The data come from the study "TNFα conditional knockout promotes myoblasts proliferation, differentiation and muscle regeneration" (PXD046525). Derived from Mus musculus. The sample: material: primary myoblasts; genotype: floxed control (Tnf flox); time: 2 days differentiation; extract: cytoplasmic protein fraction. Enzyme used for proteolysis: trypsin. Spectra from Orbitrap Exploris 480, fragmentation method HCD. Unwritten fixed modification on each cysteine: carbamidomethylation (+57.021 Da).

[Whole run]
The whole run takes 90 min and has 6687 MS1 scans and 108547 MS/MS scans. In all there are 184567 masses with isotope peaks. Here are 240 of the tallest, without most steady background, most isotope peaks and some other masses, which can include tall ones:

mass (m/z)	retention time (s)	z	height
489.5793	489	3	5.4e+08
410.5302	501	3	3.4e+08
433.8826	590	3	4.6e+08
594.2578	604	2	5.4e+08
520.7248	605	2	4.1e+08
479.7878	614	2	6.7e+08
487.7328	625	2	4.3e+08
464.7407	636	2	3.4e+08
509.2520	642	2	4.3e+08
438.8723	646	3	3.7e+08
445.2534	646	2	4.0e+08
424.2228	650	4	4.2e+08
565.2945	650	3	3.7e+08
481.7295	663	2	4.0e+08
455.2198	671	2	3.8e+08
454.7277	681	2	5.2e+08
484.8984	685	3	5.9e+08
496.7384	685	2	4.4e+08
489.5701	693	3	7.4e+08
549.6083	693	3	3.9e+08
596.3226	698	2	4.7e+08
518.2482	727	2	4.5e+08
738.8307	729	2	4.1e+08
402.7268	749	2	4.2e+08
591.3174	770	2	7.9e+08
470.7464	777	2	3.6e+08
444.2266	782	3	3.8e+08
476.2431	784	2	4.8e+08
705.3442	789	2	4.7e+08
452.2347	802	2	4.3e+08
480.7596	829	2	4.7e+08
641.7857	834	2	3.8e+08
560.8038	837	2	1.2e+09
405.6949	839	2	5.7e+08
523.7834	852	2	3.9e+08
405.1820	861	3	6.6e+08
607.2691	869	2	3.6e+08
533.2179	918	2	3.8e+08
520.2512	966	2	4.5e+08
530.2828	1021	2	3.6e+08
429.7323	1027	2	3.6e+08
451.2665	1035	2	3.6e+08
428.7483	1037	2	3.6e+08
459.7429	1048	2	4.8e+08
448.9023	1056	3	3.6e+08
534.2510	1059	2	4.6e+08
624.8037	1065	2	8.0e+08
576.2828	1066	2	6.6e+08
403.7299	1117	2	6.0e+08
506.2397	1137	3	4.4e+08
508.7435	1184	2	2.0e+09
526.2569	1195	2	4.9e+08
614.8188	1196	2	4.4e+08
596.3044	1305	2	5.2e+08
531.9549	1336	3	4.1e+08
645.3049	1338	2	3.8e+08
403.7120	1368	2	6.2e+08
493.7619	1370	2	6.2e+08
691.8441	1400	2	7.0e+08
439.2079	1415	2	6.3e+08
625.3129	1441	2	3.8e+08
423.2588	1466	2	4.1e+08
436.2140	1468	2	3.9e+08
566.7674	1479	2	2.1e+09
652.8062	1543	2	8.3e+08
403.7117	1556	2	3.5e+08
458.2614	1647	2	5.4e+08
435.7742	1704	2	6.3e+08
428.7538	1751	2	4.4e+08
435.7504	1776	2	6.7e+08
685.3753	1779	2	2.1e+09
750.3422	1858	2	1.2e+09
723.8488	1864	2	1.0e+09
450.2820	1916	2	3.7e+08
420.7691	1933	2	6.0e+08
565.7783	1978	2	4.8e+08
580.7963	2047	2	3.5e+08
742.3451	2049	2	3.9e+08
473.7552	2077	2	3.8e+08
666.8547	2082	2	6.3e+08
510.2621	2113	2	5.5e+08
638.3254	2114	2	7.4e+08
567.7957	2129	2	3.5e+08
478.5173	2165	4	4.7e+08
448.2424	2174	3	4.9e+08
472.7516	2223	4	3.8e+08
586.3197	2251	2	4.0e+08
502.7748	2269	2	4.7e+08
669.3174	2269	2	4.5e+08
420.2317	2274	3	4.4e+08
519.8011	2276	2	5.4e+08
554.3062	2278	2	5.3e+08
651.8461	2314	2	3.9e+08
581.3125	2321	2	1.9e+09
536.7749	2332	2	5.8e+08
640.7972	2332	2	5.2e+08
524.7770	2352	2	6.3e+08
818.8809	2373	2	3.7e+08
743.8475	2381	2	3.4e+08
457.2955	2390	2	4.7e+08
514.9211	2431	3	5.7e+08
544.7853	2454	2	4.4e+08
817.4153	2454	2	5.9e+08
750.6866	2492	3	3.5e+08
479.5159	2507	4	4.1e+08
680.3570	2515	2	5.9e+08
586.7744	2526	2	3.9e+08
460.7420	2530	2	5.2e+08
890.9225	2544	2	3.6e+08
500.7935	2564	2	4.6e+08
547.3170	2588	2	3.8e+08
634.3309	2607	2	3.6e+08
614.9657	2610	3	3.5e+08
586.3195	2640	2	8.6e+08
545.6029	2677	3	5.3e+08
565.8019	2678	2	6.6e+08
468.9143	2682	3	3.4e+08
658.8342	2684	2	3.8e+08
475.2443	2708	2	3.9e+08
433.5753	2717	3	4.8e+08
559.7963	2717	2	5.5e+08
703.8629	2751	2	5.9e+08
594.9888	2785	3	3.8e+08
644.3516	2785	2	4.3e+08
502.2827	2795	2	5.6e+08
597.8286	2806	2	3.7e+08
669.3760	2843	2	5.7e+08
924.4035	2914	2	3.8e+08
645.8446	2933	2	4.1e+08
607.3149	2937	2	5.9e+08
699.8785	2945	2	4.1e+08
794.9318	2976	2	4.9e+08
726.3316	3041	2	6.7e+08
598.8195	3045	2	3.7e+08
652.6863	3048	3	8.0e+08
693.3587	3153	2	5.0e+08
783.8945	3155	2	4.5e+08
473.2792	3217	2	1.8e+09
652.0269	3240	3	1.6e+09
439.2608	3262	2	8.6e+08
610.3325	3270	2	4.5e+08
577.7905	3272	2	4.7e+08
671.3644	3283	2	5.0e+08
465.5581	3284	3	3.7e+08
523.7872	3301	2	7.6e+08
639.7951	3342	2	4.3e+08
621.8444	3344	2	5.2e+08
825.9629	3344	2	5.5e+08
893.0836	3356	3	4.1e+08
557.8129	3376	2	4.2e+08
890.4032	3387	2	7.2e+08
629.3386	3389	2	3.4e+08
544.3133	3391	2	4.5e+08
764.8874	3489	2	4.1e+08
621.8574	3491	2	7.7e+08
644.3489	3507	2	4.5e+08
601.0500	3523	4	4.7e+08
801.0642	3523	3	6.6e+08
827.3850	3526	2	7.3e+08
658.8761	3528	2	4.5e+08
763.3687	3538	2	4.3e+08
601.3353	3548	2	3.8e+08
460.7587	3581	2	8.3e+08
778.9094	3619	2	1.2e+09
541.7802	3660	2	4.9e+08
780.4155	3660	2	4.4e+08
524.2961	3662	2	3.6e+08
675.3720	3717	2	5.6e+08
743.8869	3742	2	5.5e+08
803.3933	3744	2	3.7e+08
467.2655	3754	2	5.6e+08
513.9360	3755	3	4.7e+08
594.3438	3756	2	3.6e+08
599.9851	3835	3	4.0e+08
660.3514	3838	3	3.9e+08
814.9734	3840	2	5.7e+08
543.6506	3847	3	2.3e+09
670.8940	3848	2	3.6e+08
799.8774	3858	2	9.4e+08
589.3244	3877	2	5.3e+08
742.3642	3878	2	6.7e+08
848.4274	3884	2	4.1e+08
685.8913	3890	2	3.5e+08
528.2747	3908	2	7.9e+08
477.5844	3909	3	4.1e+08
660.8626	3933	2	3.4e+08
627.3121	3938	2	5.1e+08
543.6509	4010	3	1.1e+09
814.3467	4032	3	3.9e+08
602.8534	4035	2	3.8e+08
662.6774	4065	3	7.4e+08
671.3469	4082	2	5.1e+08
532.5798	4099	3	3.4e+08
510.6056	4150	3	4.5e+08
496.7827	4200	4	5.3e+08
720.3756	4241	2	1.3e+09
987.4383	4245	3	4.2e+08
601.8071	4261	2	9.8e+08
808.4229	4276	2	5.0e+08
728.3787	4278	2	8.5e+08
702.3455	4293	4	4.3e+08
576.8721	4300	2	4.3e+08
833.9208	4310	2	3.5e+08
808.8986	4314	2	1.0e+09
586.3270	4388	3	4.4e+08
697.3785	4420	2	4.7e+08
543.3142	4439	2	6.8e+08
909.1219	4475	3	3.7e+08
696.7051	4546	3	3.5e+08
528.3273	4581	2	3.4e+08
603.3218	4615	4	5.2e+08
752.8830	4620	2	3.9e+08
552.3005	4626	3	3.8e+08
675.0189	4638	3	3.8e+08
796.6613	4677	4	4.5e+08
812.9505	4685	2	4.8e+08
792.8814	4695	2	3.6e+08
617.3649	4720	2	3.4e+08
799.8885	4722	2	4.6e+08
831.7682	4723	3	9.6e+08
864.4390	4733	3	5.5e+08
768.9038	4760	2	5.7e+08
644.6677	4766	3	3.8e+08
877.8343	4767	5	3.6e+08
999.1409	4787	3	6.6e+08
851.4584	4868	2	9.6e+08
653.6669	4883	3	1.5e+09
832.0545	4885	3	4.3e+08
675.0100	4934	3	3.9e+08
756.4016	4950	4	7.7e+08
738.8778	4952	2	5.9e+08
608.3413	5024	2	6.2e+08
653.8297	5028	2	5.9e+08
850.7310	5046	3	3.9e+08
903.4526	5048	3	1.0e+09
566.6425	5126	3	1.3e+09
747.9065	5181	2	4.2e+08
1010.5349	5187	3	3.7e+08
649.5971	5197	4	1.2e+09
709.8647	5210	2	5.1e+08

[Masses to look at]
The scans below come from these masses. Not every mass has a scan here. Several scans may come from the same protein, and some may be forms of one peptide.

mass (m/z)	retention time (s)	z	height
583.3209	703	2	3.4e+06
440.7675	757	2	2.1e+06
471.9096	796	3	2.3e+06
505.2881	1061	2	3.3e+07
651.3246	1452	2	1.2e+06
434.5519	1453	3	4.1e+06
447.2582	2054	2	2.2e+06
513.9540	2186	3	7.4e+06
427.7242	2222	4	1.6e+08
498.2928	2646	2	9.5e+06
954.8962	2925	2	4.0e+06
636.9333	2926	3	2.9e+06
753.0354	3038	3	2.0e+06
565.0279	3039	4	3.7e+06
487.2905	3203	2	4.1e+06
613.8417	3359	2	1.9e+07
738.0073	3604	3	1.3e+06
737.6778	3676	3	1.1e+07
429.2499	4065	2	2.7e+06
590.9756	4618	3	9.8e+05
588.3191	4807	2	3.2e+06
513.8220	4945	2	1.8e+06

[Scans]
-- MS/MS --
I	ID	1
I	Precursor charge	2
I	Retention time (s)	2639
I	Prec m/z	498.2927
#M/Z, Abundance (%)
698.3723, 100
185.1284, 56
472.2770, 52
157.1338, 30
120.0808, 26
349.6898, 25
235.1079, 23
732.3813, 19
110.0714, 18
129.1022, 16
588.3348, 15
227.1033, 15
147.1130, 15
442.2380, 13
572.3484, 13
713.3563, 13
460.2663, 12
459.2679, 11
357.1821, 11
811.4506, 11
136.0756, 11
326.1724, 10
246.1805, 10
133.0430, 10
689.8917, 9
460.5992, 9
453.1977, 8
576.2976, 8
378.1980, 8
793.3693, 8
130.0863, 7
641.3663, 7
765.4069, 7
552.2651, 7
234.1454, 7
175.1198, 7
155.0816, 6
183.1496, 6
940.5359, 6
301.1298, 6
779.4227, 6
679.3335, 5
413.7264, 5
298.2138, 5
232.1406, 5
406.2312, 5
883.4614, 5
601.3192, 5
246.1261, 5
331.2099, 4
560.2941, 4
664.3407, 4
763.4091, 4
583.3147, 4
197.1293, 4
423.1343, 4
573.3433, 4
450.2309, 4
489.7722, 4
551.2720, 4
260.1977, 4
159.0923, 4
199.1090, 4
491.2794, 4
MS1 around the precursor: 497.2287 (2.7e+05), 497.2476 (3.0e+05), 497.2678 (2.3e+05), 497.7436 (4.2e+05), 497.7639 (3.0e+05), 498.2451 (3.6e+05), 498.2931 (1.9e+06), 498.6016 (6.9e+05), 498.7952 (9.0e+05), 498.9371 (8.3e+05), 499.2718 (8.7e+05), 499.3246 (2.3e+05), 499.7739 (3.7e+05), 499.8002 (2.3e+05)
Sequences that fit:
#1 ALIPEPEVK (prob. 0.99)
Protein: Peptidyl-prolyl cis-trans isomerase FKBP14 (Fkbp14, P59024)
Fragment matches:
129.10	y1-H2O
130.09	y1-NH3
147.11	y1
157.13	a2
185.13	b2
199.11	int PE-CO
227.10	int PE
246.18	y2
298.21	b3
326.17	int PEV
349.69	y6++
406.23	y7++
453.20	int PEPE
472.28	y4
552.27	int PEPEV
583.31	y5-H2O
601.32	y5
698.37	y6
811.45	y7

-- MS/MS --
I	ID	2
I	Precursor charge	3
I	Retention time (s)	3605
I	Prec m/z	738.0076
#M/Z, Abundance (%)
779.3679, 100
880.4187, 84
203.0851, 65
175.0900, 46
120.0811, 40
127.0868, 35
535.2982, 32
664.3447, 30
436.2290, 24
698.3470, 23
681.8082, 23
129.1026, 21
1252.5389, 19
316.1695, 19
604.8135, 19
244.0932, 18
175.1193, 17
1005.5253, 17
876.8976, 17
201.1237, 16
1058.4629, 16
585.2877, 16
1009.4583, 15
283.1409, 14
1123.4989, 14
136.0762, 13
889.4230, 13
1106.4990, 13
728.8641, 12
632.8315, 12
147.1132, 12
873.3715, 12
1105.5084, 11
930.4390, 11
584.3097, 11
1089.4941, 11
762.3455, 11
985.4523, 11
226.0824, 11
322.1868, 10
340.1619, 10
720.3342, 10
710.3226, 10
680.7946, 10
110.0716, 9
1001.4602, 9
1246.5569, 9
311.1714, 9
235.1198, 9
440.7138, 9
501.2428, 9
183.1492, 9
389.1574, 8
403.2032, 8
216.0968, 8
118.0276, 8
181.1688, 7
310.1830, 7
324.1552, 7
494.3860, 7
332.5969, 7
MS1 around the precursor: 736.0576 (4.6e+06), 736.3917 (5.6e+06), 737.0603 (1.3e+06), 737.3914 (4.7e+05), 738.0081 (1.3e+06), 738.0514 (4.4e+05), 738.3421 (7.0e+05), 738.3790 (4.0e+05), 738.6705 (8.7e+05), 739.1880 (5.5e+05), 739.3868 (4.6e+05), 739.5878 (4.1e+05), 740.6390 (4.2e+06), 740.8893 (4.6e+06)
Sequences that fit:
#1 AMLSGPGQFAENETN[+0.9840]EVNFR (prob. 0.99)
Protein: Elongin-C (Eloc, P83940)
Fragment matches:
120.08	imm F
175.09	a2
175.12	y1
201.12	int LS
203.09	b2
216.10	int EN-CO
226.08	int EN-H2O
244.09	int EN
283.14	int PGQ
316.17	b3
322.19	y2
340.16	int GPGQ
403.20	b4
436.23	y3
440.71	y7++
501.24	int PGQFA
535.30	y4
664.34	y5
762.35	y6-NH3
779.37	y6
876.90	y15++
880.42	y7
889.42	b9
1009.46	y8
1089.49	b11
1106.50	parent++
1123.50	y9
1252.54	y10

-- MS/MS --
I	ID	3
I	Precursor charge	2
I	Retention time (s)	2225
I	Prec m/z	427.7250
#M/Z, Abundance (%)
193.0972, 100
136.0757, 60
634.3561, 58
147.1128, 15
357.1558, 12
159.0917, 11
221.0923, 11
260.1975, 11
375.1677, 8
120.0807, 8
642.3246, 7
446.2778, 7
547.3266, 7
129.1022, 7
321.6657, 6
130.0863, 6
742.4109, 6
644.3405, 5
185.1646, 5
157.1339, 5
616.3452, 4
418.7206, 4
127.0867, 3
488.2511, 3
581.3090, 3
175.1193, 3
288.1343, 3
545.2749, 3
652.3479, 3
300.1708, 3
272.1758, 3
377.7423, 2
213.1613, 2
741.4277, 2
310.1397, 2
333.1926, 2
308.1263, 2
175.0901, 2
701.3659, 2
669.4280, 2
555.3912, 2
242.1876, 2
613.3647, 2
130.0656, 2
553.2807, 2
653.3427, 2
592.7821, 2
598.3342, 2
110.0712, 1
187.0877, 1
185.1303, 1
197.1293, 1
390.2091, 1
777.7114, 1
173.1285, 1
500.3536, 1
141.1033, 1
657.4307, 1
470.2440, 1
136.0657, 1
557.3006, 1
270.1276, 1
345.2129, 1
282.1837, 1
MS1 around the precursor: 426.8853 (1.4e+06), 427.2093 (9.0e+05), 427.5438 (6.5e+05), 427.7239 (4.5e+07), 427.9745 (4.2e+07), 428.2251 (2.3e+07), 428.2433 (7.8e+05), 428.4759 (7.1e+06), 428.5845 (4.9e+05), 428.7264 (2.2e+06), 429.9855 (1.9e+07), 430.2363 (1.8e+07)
Sequences that fit:
#1 GYSTWLK (prob. 0.99)
Protein: Radixin (Rdx, P26043)
Fragment matches:
129.10	y1-H2O
130.09	y1-NH3
136.08	imm Y
147.11	y1
159.09	imm W
193.10	a2
221.09	b2
242.19	y2-H2O
260.20	y2
272.18	int WL-CO
288.13	int TW
300.17	int WL
308.13	b3
357.16	int STW-H2O
375.17	int STW
390.21	y6-H2O++
418.72	parent-H2O++
446.28	y3
488.25	int STWL
547.33	y4
616.35	y5-H2O
634.36	y5

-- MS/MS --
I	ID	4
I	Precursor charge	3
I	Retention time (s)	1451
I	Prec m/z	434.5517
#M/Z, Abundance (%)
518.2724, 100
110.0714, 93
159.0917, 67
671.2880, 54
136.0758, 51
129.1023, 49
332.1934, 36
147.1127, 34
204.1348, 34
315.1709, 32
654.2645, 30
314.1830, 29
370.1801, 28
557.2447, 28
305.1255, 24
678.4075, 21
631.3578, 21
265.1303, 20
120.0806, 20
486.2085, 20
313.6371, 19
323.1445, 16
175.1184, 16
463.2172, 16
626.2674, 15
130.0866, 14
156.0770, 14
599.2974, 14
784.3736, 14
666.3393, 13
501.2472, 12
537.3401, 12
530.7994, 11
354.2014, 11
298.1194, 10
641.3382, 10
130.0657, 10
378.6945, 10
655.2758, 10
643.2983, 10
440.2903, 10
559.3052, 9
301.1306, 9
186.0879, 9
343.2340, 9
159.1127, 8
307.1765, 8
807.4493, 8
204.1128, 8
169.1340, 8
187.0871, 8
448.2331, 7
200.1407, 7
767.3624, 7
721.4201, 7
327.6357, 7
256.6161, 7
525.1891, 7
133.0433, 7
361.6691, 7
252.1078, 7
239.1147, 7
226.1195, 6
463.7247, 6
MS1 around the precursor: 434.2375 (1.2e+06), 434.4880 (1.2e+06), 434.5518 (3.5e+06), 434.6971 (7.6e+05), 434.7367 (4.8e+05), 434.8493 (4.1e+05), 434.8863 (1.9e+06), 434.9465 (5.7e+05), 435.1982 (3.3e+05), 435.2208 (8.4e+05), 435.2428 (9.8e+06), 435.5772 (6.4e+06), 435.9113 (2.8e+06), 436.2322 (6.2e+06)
Sequences that fit:
#1 GQHYANIWQGK (prob. 0.99)
Protein: Formylglycine-generating enzyme (Sumf1, Q8R0F3)
Fragment matches:
110.07	imm H
129.10	y1-H2O
130.09	y1-NH3
136.08	imm Y
147.11	y1
159.09	imm W
186.09	b2
204.13	y2
301.13	int HY
314.18	y3-H2O
315.17	y3-NH3
323.14	b3
327.64	b6-NH3++
332.19	y3
486.21	b4
501.25	y4-NH3
518.27	y4
557.24	b5
631.36	y5
643.30	a6
654.26	b6-NH3
671.29	b6
784.37	b7
Looks chimeric with: LNHYLEDKPSPPPVK/4 at m/z 434.24, with y3 343.23, y4 440.29, y5 537.34, b5 641.34, y7 721.42

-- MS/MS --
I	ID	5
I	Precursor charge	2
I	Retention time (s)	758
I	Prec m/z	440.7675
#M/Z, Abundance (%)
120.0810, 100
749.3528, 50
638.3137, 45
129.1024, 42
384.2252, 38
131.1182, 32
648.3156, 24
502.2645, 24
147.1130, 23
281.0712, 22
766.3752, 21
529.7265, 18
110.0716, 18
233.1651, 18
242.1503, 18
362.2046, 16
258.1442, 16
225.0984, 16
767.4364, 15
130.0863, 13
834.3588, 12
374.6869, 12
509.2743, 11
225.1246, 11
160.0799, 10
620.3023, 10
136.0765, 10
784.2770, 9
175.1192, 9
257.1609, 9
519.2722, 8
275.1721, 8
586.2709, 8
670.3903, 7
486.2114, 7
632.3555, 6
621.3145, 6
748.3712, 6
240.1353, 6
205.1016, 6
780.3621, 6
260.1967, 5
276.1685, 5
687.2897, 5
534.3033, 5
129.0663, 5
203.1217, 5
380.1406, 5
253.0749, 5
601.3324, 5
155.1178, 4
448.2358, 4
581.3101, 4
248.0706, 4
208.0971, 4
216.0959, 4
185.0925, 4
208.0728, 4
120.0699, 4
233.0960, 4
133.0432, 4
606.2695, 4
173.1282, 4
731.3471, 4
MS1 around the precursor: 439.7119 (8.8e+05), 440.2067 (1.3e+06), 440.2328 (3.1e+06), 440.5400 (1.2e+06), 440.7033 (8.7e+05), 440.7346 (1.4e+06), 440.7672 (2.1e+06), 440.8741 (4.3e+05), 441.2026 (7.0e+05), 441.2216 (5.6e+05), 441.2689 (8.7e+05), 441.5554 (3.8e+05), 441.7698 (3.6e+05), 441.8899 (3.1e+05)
Sequences that fit:
#1 IPSHVLSK (prob. 0.65)
#2 anything else (prob. 0.35)
Protein: Elongin-C (Eloc, P83940), if the peptide is right
Fragment matches:
110.07	imm H
129.10	y1-H2O
130.09	y1-NH3
147.11	y1
384.23	y7++
534.30	b5
670.39	y6
767.44	y7

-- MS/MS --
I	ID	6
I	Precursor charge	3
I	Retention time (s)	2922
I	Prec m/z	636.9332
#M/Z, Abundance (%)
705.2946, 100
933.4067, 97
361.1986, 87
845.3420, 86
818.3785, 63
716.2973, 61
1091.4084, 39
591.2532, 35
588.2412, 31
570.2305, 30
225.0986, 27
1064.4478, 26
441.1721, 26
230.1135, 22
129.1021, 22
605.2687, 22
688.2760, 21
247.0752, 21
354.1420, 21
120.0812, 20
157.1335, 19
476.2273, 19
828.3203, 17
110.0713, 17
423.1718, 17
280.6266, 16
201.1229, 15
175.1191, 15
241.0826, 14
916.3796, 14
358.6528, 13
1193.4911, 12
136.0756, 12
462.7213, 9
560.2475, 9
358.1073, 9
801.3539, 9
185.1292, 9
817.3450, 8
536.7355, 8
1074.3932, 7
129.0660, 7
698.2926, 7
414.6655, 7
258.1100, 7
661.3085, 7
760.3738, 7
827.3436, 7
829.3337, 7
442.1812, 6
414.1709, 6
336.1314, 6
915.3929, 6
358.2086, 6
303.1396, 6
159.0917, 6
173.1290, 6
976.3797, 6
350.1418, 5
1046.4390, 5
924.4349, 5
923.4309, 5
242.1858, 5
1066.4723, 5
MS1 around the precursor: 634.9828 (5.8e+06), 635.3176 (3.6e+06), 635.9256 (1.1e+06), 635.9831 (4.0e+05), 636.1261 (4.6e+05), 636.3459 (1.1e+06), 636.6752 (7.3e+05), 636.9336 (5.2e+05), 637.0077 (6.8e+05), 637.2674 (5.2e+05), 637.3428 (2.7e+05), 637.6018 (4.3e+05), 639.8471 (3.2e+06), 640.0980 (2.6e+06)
Sequences that fit:
#1 SHESFQEMDLNDDWR (prob. 0.99)
Protein: Peptidyl-prolyl cis-trans isomerase FKBP14 (Fkbp14, P59024)
Fragment matches:
110.07	imm H
120.08	imm F
159.09	imm W
175.12	y1
225.10	b2
230.11	int QE-CO
247.08	int MD
258.11	int QE
336.13	b3-H2O
350.14	b6-NH3++
354.14	b3
358.65	b6++
361.20	y2
414.17	b7-H2O++
414.67	b7-NH3++
423.17	b7++
441.17	b4
476.23	y3
560.25	a5
570.23	b5-H2O
588.24	b5
591.25	y4
688.28	y5-NH3
698.29	b6-H2O
705.29	y5
716.30	b6
801.35	y6-NH3
817.35	a7
818.38	y6
828.32	b7-NH3
845.34	b7
915.39	y7-H2O
916.38	y7-NH3
933.41	y7
976.38	b8
1046.44	y8-H2O
1064.45	y8
1074.39	b9-NH3
1091.41	b9
1193.49	y9

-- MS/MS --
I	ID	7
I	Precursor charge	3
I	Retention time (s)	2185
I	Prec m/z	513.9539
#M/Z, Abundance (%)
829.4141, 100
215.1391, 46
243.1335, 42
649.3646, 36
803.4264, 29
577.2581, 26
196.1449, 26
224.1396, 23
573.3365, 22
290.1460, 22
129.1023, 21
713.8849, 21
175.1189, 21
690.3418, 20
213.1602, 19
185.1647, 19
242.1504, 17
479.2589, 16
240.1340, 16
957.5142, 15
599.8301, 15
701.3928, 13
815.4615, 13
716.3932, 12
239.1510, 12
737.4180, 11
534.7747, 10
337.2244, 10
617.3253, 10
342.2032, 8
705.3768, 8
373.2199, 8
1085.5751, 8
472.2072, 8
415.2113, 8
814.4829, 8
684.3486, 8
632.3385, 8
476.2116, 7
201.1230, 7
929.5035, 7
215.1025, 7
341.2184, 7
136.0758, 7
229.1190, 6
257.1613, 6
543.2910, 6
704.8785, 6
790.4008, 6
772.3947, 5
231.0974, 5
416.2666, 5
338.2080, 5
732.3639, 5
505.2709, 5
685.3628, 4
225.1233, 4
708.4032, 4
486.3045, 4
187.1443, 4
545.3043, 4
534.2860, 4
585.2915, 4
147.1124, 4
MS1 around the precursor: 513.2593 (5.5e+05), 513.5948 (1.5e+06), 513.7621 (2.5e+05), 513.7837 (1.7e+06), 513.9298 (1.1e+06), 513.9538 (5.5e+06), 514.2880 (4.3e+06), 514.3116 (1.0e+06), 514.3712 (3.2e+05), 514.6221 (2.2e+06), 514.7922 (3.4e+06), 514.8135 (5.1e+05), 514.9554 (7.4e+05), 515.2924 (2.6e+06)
Sequences that fit:
#1 IEVLQKPFICHR (prob. 0.99)
Protein: Peptidyl-prolyl cis-trans isomerase FKBP14 (Fkbp14, P59024)
Fragment matches:
175.12	y1
185.16	int VL-CO
201.12	int EV-CO
213.16	int VL
215.14	a2
225.12	b2-H2O
229.12	int EV
242.15	int LQ
243.13	b2
257.16	int QK
341.22	int VLQ
342.20	b3
415.21	y6++
472.21	y3
479.26	y7++
534.77	y8-NH3++
543.29	y8++
585.29	y4
599.83	y9++
649.36	y10++
704.88	y11-H2O++
705.38	y11-NH3++
713.88	y11++
732.36	y5
829.41	y6
957.51	y7
1085.58	y8
Looks chimeric with: VDLQSLPTR/2 at m/z 514.79, with b2 215.10, y3 373.22, y4 486.30, y5 573.34, y6 701.39, y7 814.48, y8 929.50

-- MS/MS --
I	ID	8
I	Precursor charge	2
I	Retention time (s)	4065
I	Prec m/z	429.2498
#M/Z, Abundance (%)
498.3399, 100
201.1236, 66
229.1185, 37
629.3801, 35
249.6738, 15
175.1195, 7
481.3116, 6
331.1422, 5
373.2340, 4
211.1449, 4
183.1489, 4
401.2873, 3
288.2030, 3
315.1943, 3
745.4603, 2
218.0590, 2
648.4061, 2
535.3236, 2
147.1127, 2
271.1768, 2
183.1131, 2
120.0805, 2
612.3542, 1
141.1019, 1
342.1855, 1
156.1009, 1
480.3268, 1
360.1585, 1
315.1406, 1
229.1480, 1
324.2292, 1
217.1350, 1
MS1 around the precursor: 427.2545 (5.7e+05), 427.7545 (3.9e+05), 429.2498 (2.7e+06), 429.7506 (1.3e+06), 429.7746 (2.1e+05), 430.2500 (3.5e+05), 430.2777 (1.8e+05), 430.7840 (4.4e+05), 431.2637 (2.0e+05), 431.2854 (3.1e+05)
Sequences that fit:
#1 DLMPLLR (prob. 0.99)
Protein: Steryl-sulfatase (Sts, P50427)
Fragment matches:
175.12	y1
183.15	int PL-CO
201.12	a2
211.14	int PL
229.12	b2
249.67	y4++
271.18	y2-NH3
288.20	y2
315.19	y5++
324.23	int PLL
342.19	int LMP
360.16	b3
401.29	y3
480.33	y4-H2O
481.31	y4-NH3
498.34	y4
612.35	y5-NH3
629.38	y5

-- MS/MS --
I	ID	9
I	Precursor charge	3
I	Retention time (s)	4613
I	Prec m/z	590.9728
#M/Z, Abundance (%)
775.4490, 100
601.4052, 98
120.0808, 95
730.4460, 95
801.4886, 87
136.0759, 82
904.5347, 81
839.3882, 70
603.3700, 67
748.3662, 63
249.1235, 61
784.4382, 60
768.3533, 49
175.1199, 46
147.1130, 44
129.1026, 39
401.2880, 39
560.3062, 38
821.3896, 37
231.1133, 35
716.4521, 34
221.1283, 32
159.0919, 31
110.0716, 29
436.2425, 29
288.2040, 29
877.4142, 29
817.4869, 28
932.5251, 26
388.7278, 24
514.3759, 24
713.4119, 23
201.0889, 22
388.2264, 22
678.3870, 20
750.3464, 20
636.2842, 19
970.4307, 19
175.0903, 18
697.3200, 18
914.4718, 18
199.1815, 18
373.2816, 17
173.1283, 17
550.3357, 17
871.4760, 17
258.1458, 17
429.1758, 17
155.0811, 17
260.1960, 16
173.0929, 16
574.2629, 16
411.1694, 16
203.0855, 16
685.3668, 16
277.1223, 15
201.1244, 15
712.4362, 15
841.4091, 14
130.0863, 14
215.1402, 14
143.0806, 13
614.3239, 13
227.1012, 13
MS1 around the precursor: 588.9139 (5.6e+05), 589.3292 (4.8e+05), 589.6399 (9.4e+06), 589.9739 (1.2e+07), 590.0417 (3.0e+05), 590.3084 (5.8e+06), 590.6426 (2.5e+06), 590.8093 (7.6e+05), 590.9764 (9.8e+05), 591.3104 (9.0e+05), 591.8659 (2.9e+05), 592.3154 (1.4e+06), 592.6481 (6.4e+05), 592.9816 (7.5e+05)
Sequences that fit:
#1 GPSPETGAAAMAESIIIR (prob. 0.99)
Protein: Nuclear protein localization protein 4 homolog (Nploc4, A0A991EQV5)
Fragment matches:
155.08	b2
175.12	y1
288.20	y2
401.29	y3
514.38	y4
601.41	y5
697.32	b8
712.44	y6-H2O
713.41	y6-NH3
730.45	y6
750.35	b9-H2O
768.35	b9
801.49	y7
821.39	b10-H2O
839.39	b10
932.53	y8
970.43	b11

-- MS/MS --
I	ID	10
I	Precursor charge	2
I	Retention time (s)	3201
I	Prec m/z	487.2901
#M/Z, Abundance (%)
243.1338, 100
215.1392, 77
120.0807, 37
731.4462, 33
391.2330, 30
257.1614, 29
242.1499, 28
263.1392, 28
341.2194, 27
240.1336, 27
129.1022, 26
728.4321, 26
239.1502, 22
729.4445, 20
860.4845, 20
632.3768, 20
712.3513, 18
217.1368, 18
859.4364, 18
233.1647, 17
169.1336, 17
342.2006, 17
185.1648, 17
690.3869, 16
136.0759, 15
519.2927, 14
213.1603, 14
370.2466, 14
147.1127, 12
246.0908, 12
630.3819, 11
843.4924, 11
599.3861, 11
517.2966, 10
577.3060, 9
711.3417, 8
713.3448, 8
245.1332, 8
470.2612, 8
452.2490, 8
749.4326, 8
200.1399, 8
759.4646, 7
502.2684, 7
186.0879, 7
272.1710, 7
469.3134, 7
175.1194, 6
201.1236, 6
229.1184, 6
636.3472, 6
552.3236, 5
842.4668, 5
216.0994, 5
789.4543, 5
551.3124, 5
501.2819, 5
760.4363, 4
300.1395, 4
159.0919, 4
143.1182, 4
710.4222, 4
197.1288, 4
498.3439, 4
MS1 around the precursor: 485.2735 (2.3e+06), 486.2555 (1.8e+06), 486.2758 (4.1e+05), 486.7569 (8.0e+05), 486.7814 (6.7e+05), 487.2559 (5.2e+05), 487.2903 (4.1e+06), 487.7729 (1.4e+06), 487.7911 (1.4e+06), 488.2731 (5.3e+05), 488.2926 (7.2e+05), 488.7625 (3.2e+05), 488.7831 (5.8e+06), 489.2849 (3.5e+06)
Against scan 7, the neutral mass is about 566.27 Da lighter. Recurring here: that scan's b2 and b3. Moved by the same mass: scan 7's y6 to 263.14 (y2 here), y7 to 391.23 (y3 here), y8 to 519.29 (y4 here).
Sequences that fit:
#1 IEVLQKPF (prob. 0.99)
Protein: Peptidyl-prolyl cis-trans isomerase FKBP14 (Fkbp14, P59024)
Fragment matches:
120.08	imm F
215.14	a2
243.13	b2
263.14	y2
341.22	int VLQ
342.20	b3
370.25	int LQK
391.23	y3
469.31	int VLQK
470.26	int EVLQ
501.28	y4-H2O
502.27	y4-NH3
519.29	y4
632.38	y5
731.45	y6
860.48	y7

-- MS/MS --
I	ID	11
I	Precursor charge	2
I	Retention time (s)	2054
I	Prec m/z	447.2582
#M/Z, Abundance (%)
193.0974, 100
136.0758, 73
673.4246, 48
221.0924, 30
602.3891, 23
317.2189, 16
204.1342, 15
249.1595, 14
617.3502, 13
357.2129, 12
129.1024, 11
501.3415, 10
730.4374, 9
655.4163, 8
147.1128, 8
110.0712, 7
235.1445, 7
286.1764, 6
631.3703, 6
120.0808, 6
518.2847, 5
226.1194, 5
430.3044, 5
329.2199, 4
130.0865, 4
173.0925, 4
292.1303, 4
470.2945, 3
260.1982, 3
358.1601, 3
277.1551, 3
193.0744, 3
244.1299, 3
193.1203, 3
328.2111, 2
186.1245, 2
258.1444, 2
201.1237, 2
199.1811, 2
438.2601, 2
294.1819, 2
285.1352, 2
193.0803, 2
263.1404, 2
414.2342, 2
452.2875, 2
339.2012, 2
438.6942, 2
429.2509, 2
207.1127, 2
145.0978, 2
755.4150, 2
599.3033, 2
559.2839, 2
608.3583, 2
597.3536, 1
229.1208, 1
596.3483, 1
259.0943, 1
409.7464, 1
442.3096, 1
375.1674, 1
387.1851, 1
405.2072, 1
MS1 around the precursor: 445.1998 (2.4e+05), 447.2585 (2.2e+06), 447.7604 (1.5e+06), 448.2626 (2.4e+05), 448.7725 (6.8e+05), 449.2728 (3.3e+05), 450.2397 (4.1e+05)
Sequences that fit:
#1 GYATALIGK (prob. 0.99)
Protein: Steryl-sulfatase (Sts, P50427)
Fragment matches:
129.10	y1-H2O
130.09	y1-NH3
136.08	imm Y
145.10	int AT-CO
147.11	y1
173.09	int AT
186.12	y2-H2O
193.10	a2
204.13	y2
221.09	b2
226.12	int ATA-H2O
244.13	int ATA
286.18	int TAL
292.13	b3
317.22	y3
328.21	y7-H2O++
357.21	int ATAL
375.17	b4-H2O
409.75	y8-H2O++
430.30	y4
501.34	y5
559.28	b6-H2O
602.39	y6
655.42	y7-H2O
673.42	y7

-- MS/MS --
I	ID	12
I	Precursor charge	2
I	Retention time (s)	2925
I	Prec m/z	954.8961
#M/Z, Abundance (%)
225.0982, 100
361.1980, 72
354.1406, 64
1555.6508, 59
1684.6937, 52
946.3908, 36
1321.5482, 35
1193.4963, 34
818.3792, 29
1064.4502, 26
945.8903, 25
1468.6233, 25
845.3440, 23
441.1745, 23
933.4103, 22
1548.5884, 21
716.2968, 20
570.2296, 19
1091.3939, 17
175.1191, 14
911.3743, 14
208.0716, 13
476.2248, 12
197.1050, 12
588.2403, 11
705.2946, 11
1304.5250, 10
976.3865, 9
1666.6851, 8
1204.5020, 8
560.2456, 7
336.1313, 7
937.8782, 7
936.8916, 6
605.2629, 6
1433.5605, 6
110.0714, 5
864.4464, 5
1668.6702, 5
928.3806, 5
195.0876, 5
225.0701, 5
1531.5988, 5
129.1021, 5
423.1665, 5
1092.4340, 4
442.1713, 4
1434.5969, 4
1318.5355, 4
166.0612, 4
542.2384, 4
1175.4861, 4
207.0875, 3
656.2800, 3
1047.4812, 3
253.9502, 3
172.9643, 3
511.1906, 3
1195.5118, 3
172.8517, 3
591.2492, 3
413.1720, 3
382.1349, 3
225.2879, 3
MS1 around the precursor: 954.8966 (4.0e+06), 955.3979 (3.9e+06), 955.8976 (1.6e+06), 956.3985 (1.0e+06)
The same neutral mass as scan 6, in a different charge state and at about the same time. Recurring here: that scan's y2, y3, y4, y5, y6, y7, y8 and y9.
Sequences that fit:
#1 SHESFQEMDLNDDWR (prob. 0.99)
Protein: Peptidyl-prolyl cis-trans isomerase FKBP14 (Fkbp14, P59024)
Fragment matches:
110.07	imm H
175.12	y1
197.11	a2
207.09	b2-H2O
225.10	b2
336.13	b3-H2O
354.14	b3
361.20	y2
441.17	b4
476.22	y3
560.25	a5
570.23	b5-H2O
588.24	b5
591.25	y4
705.29	y5
716.30	b6
818.38	y6
845.34	b7
911.37	y14++
933.41	y7
945.89	parent-H2O++
946.39	parent-NH3++
976.39	b8
1064.45	y8
1175.49	y9-H2O
1193.50	y9
1204.50	b10
1304.53	y10-NH3
1318.54	b11
1321.55	y10
1433.56	b12
1468.62	y11
1548.59	b13
1555.65	y12
1666.69	y13-H2O
1684.69	y13

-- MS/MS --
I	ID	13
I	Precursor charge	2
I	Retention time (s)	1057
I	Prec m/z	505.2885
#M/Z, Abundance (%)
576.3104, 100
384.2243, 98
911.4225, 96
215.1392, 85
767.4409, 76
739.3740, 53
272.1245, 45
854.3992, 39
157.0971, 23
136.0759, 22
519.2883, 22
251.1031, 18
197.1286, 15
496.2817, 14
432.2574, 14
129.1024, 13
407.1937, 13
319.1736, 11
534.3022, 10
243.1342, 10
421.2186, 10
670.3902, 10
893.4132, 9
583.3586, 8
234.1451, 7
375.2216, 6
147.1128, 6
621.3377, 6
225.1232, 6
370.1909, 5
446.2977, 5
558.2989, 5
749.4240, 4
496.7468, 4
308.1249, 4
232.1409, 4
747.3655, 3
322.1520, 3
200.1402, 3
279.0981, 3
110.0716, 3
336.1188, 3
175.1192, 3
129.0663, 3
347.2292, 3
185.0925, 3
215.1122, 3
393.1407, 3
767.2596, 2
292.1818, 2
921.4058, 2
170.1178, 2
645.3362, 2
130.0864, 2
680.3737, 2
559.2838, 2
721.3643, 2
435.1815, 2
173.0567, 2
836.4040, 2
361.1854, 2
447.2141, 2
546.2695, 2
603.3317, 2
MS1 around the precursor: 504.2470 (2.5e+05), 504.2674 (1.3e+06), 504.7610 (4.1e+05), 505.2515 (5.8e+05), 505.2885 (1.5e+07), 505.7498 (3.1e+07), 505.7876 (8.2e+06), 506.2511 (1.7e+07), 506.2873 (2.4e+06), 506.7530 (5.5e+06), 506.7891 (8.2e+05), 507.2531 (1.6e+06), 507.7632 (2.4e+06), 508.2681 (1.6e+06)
Sequences that fit:
#1 EIPSHVLSK (prob. 0.99)
Protein: Elongin-C (Eloc, P83940)
Fragment matches:
110.07	imm H
129.10	y1-H2O
130.09	y1-NH3
147.11	y1
215.14	a2
225.12	b2-H2O
234.15	y2
243.13	b2
292.18	y5++
322.15	int PSH
347.23	y3
375.22	y7-H2O++
384.22	y7++
421.22	int PSHV
432.26	y8-NH3++
446.30	y4
496.28	parent-H2O++
534.30	int PSHVL
546.27	b5-H2O
583.36	y5
621.34	int PSHVLS
645.34	b6-H2O
670.39	y6
749.42	y7-H2O
767.44	y7

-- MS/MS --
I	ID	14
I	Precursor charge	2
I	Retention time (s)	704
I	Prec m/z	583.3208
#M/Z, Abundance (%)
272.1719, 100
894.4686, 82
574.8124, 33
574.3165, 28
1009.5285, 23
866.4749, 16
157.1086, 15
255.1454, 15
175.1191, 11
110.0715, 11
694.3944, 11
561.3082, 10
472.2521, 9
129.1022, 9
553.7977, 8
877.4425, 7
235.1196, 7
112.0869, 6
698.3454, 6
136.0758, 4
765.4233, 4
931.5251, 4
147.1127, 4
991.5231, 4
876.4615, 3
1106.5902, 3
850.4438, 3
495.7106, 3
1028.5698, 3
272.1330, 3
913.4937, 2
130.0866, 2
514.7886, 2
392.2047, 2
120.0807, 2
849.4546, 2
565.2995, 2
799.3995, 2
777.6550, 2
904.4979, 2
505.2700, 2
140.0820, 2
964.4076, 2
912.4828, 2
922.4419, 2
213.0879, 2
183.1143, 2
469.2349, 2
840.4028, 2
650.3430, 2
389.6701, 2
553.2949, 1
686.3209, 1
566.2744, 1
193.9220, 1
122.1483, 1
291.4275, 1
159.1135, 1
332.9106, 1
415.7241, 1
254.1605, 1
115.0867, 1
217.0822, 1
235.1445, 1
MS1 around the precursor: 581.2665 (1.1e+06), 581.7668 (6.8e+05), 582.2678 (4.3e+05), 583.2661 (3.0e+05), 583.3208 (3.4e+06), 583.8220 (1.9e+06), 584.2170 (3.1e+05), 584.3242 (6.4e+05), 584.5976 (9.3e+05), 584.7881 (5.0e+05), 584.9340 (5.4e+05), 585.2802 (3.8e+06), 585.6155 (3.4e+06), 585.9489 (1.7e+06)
Sequences that fit:
#1 RPLTPEAEPR (prob. 0.99)
Protein: Steryl-sulfatase (Sts, P50427)
Fragment matches:
112.09	imm R-NH3
157.11	y1-H2O
175.12	y1
254.16	b2
255.15	y2-NH3
272.17	y2
472.25	y4
505.27	y9++
574.32	parent-H2O++
574.81	parent-NH3++
694.39	b6
698.35	y6
765.42	b7
799.40	y7
866.47	a8
876.46	b8-H2O
877.44	b8-NH3
894.47	b8
912.48	y8
991.52	b9
1009.53	y9

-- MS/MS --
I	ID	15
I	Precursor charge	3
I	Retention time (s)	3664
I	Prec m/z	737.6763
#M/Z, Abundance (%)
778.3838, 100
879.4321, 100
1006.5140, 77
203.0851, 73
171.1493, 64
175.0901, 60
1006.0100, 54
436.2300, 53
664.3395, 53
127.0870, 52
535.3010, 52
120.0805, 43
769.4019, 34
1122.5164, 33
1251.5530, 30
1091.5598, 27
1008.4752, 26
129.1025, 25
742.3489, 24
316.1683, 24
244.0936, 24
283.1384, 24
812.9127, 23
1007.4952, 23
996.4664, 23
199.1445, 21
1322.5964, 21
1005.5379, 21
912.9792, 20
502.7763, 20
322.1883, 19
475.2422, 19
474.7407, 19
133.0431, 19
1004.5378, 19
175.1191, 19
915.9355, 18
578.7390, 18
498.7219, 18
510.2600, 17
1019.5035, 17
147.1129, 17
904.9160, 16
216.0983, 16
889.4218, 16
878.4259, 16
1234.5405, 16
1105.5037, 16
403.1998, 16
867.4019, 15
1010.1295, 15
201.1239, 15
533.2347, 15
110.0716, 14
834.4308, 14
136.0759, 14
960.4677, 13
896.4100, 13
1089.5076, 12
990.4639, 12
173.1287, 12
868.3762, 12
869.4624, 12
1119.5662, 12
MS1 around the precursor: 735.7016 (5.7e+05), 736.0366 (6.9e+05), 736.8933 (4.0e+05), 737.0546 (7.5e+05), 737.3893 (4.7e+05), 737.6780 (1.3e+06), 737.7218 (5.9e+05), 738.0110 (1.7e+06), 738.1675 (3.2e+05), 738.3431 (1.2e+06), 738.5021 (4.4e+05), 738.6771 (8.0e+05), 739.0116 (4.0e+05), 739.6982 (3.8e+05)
Relative to scan 2, the neutral mass is about 0.99 Da lighter. Recurring here: that scan's b4, b9, b11, y1, y2, y3, y4 and y5. Moved by the same mass: scan 2's y6 to 778.38, y7 to 879.43, y8 to 1008.48, y9 to 1122.52, y10 to 1251.55.
Sequences that fit:
#1 AMLSGPGQFAENETNEVNFR (prob. 0.99)
Protein: Elongin-C (Eloc, P83940)
Fragment matches:
120.08	imm F
173.13	int LS-CO
175.09	a2
175.12	y1
201.12	int LS
203.09	b2
216.10	int TN
244.09	int EN
283.14	int PGQ
316.17	b3
322.19	y2
403.20	b4
436.23	y3
535.30	y4
664.34	y5
742.35	b8
778.38	y6
867.40	y15-H2O++
879.43	y7
889.42	b9
904.92	y16++
960.47	b10
990.46	y8-H2O
996.47	y18-NH3++
1008.48	y8
1089.51	b11
1122.52	y9
1234.54	y10-NH3
1251.55	y10
1322.60	y11

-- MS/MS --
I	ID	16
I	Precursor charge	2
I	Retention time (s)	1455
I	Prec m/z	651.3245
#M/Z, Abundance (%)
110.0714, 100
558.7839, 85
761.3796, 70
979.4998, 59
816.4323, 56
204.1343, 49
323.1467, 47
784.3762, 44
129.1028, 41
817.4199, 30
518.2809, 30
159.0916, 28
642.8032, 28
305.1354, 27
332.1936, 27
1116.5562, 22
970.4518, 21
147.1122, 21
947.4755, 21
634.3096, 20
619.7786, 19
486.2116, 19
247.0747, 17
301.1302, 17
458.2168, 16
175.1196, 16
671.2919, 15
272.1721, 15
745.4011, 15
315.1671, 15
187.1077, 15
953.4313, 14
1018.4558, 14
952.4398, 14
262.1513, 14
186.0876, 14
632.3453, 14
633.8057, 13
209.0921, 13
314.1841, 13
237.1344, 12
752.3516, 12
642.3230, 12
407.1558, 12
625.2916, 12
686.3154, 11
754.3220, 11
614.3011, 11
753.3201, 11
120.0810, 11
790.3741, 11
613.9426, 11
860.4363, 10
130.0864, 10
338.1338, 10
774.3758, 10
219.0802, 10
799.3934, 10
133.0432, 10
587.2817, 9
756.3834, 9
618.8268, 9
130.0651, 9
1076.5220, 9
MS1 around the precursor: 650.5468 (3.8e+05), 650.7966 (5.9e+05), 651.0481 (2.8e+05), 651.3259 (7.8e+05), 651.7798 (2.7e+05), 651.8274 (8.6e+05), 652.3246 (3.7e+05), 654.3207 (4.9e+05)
The same neutral mass as scan 4, at another charge and at about the same time. Shared peaks include scan 4's b2, b3, b4, b6, b7, y1, y2 and y3.
Sequences that fit:
#1 GQHYANIWQGK (prob. 0.99)
Protein: Formylglycine-generating enzyme (Sumf1, Q8R0F3)
Fragment matches:
110.07	imm H
129.10	y1-H2O
130.09	y1-NH3
147.11	y1
159.09	imm W
186.09	b2
187.11	y2-NH3
204.13	y2
301.13	int HY
305.14	b3-H2O
314.18	y3-H2O
315.17	y3-NH3
323.15	b3
332.19	y3
458.22	a4
486.21	b4
558.78	y9++
614.30	y10-NH3++
642.32	parent-H2O++
642.80	parent-NH3++
671.29	b6
745.40	y6
756.38	a7
784.38	b7
816.43	y7
952.44	b8-H2O
953.43	b8-NH3
970.45	b8
979.50	y8
1116.56	y9

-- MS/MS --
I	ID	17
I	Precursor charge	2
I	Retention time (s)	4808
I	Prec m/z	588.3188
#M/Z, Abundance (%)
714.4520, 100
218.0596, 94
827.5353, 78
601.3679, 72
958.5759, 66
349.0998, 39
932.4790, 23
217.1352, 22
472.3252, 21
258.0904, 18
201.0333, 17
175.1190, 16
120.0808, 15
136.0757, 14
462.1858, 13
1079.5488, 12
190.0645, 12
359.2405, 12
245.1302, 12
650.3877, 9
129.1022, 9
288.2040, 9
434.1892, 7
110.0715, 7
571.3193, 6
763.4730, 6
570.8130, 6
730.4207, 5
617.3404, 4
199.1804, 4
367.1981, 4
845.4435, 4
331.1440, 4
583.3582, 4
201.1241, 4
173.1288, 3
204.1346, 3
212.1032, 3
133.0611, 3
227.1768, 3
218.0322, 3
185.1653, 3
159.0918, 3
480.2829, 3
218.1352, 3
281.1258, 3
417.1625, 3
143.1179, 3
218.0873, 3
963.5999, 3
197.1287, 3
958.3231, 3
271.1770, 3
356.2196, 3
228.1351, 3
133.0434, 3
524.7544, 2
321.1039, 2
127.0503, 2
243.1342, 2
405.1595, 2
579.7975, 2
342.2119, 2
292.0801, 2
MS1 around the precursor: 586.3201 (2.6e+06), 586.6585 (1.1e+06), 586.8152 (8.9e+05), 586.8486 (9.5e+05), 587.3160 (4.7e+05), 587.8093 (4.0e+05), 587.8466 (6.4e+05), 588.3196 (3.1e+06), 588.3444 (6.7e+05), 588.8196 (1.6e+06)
Sequences that fit:
#1 GCMLIELALR (prob. 0.99)
Protein: Golgi phosphoprotein 3 (Golph3, Q9CRA5)
Fragment matches:
133.04	imm C(cam)
175.12	y1
190.06	a2
199.18	int LI-CO
217.14	int ML-CO
218.06	b2
227.18	int LI
243.13	int IE
245.13	int ML
271.18	y2-NH3
288.20	y2
292.08	int CM
321.10	a3
342.21	y3-NH3
349.10	b3
356.22	int LIE
359.24	y3
405.16	int CML
434.19	a4
462.19	b4
472.33	y4
583.36	y5-H2O
601.37	y5
714.45	y6
827.54	y7
958.58	y8

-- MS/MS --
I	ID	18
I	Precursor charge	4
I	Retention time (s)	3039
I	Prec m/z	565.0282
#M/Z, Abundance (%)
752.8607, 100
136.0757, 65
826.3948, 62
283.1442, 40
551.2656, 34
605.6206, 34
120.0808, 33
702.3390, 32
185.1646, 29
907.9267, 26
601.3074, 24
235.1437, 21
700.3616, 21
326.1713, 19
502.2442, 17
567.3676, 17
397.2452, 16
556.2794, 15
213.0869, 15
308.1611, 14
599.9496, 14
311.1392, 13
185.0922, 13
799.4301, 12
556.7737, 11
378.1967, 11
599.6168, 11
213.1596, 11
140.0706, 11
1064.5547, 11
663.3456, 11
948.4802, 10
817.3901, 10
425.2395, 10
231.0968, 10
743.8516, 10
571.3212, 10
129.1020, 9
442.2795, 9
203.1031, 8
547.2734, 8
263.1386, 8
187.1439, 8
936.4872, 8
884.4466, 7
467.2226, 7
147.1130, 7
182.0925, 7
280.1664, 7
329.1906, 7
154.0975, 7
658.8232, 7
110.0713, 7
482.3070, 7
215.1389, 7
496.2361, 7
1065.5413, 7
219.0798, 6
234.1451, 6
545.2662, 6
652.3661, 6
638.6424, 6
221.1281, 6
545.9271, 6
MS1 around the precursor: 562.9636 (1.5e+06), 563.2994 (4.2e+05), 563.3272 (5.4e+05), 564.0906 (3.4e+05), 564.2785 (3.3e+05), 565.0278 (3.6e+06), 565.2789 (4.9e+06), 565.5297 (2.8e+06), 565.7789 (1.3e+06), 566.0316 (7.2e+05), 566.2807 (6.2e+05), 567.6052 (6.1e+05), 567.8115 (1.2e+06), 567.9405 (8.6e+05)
Sequences that fit:
#1 ETLVYFTSDHGAHVEELGPR (prob. 0.99)
Protein: Steryl-sulfatase (Sts, P50427)
Fragment matches:
110.07	imm H
120.08	imm F
136.08	imm Y
185.16	int LV-CO
187.14	int TL-CO
203.10	a2
213.09	b2-H2O
213.16	int LV
215.14	int TL
231.10	b2
235.14	int VY-CO
263.14	int VY
283.14	int YF-CO
311.14	int YF
326.17	b3-H2O
329.19	y3
425.24	b4-H2O
442.28	y4
502.24	y14+++
551.27	y15+++
571.32	y5
601.31	y11++
605.62	y16+++
638.64	y17+++
658.82	y12++
700.36	y6
702.34	y13++
743.85	y14-H2O++
752.86	y14++
799.43	y7
817.39	y15-H2O++
826.39	y15++
907.93	y16++
936.49	y8
1064.55	y10

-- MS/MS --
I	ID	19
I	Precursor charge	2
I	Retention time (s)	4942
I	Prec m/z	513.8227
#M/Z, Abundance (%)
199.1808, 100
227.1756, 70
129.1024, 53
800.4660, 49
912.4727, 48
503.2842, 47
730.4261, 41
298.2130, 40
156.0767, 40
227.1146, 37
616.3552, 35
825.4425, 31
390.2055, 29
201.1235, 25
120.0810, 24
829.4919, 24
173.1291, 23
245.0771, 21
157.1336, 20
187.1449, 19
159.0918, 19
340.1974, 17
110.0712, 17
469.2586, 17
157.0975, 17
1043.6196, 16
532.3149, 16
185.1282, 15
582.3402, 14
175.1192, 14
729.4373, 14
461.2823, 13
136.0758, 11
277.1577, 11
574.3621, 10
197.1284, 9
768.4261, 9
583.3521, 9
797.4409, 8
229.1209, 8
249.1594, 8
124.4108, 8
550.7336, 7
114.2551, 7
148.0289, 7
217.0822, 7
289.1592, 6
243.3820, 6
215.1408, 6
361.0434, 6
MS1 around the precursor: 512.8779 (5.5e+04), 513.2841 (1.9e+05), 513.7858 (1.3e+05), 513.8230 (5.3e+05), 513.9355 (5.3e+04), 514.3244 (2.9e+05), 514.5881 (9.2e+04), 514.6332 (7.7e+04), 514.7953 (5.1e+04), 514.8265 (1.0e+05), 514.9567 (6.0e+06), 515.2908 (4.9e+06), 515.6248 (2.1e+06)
Sequences that fit:
#1 LLALIYLAH (prob. 0.99)
Protein: Golgi phosphoprotein 3 (Golph3, Q9CRA5)
Fragment matches:
110.07	imm H
136.08	imm Y
156.08	y1
199.18	a2
227.11	y2
227.18	b2
298.21	b3
340.20	y3
729.44	y6
800.47	y7

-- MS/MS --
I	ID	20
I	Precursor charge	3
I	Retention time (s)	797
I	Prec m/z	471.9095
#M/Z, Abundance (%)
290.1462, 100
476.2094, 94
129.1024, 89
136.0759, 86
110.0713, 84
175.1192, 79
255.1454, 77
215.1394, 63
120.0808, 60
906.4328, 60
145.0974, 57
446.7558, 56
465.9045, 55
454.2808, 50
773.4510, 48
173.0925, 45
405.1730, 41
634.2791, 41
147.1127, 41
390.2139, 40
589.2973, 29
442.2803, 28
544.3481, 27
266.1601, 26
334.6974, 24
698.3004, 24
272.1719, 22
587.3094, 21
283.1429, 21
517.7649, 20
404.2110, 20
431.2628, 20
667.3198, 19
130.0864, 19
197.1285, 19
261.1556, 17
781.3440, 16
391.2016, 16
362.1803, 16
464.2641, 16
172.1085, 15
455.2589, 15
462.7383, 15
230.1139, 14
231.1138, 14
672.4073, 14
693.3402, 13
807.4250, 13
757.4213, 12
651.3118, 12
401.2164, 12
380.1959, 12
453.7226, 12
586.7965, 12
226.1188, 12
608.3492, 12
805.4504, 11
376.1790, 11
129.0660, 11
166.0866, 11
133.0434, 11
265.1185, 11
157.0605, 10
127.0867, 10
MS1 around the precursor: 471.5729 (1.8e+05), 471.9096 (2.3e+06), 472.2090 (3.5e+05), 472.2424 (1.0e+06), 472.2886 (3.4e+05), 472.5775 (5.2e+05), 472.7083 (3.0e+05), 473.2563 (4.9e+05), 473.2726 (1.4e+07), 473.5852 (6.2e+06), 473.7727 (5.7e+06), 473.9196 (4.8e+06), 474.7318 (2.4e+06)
Sequences that fit:
#1 EIHKPGYLAN[+0.9840]DR (prob. 0.99)
Protein: Radixin (Rdx, P26043)
Fragment matches:
110.07	imm H
136.08	imm Y
175.12	y1
215.14	a2
290.15	y2
362.18	b3-H2O
380.20	b3
391.20	y10+++
404.21	b7-H2O++
405.17	y3
453.72	y8++
465.90	parent-H2O+++
476.21	y4
517.76	y9++
589.30	y5
807.43	b7-H2O
906.43	y8

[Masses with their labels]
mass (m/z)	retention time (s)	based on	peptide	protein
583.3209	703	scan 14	RPLTPEAEPR	Sts
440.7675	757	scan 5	IPSHVLSK (uncertain)	Eloc, if the peptide is right
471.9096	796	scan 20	EIHKPGYLAN[+0.9840]DR	Rdx
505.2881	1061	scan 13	EIPSHVLSK	Eloc
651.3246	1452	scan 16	GQHYANIWQGK	Sumf1
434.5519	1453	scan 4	GQHYANIWQGK	Sumf1
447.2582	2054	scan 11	GYATALIGK	Sts
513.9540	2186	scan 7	IEVLQKPFICHR	Fkbp14
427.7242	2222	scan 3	GYSTWLK	Rdx
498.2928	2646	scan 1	ALIPEPEVK	Fkbp14
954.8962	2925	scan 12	SHESFQEMDLNDDWR	Fkbp14
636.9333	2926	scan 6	SHESFQEMDLNDDWR	Fkbp14
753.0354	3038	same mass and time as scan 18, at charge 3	ETLVYFTSDHGAHVEELGPR	Sts
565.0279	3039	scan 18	ETLVYFTSDHGAHVEELGPR	Sts
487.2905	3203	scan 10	IEVLQKPF	Fkbp14
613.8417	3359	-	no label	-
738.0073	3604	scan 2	AMLSGPGQFAENETN[+0.9840]EVNFR	Eloc
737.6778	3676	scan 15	AMLSGPGQFAENETNEVNFR	Eloc
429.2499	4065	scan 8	DLMPLLR	Sts
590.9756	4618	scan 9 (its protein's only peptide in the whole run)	GPSPETGAAAMAESIIIR	Nploc4 (rests on one peptide)
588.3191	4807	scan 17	GCMLIELALR	Golph3
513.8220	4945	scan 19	LLALIYLAH	Golph3

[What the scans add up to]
- Scans 1, 6, 7, 10 and 12: 4 peptides of Peptidyl-prolyl cis-trans isomerase FKBP14 (Fkbp14, P59024). These scans cover residues 20-40 and 140-154 of its 211 residues.
- Scans 2, 13 and 15: 2 peptides of Elongin-C (Eloc, P83940). These scans cover residues 44-72 of its 112 residues. Scan 5 may belong here too.
- Scans 3 and 20: 2 peptides of Radixin (Rdx, P26043). These scans cover residues 54-60 and 140-151 of its 583 residues.
- Scans 8, 11, 14 and 18: 4 peptides of Steryl-sulfatase (Sts, P50427). These scans cover residues 134-142, 342-361, 433-439 and 520-529 of its 624 residues.
- Scans 17 and 19: 2 peptides of Golgi phosphoprotein 3 (Golph3, Q9CRA5). These scans cover residues 91-100 and 236-244 of its 298 residues.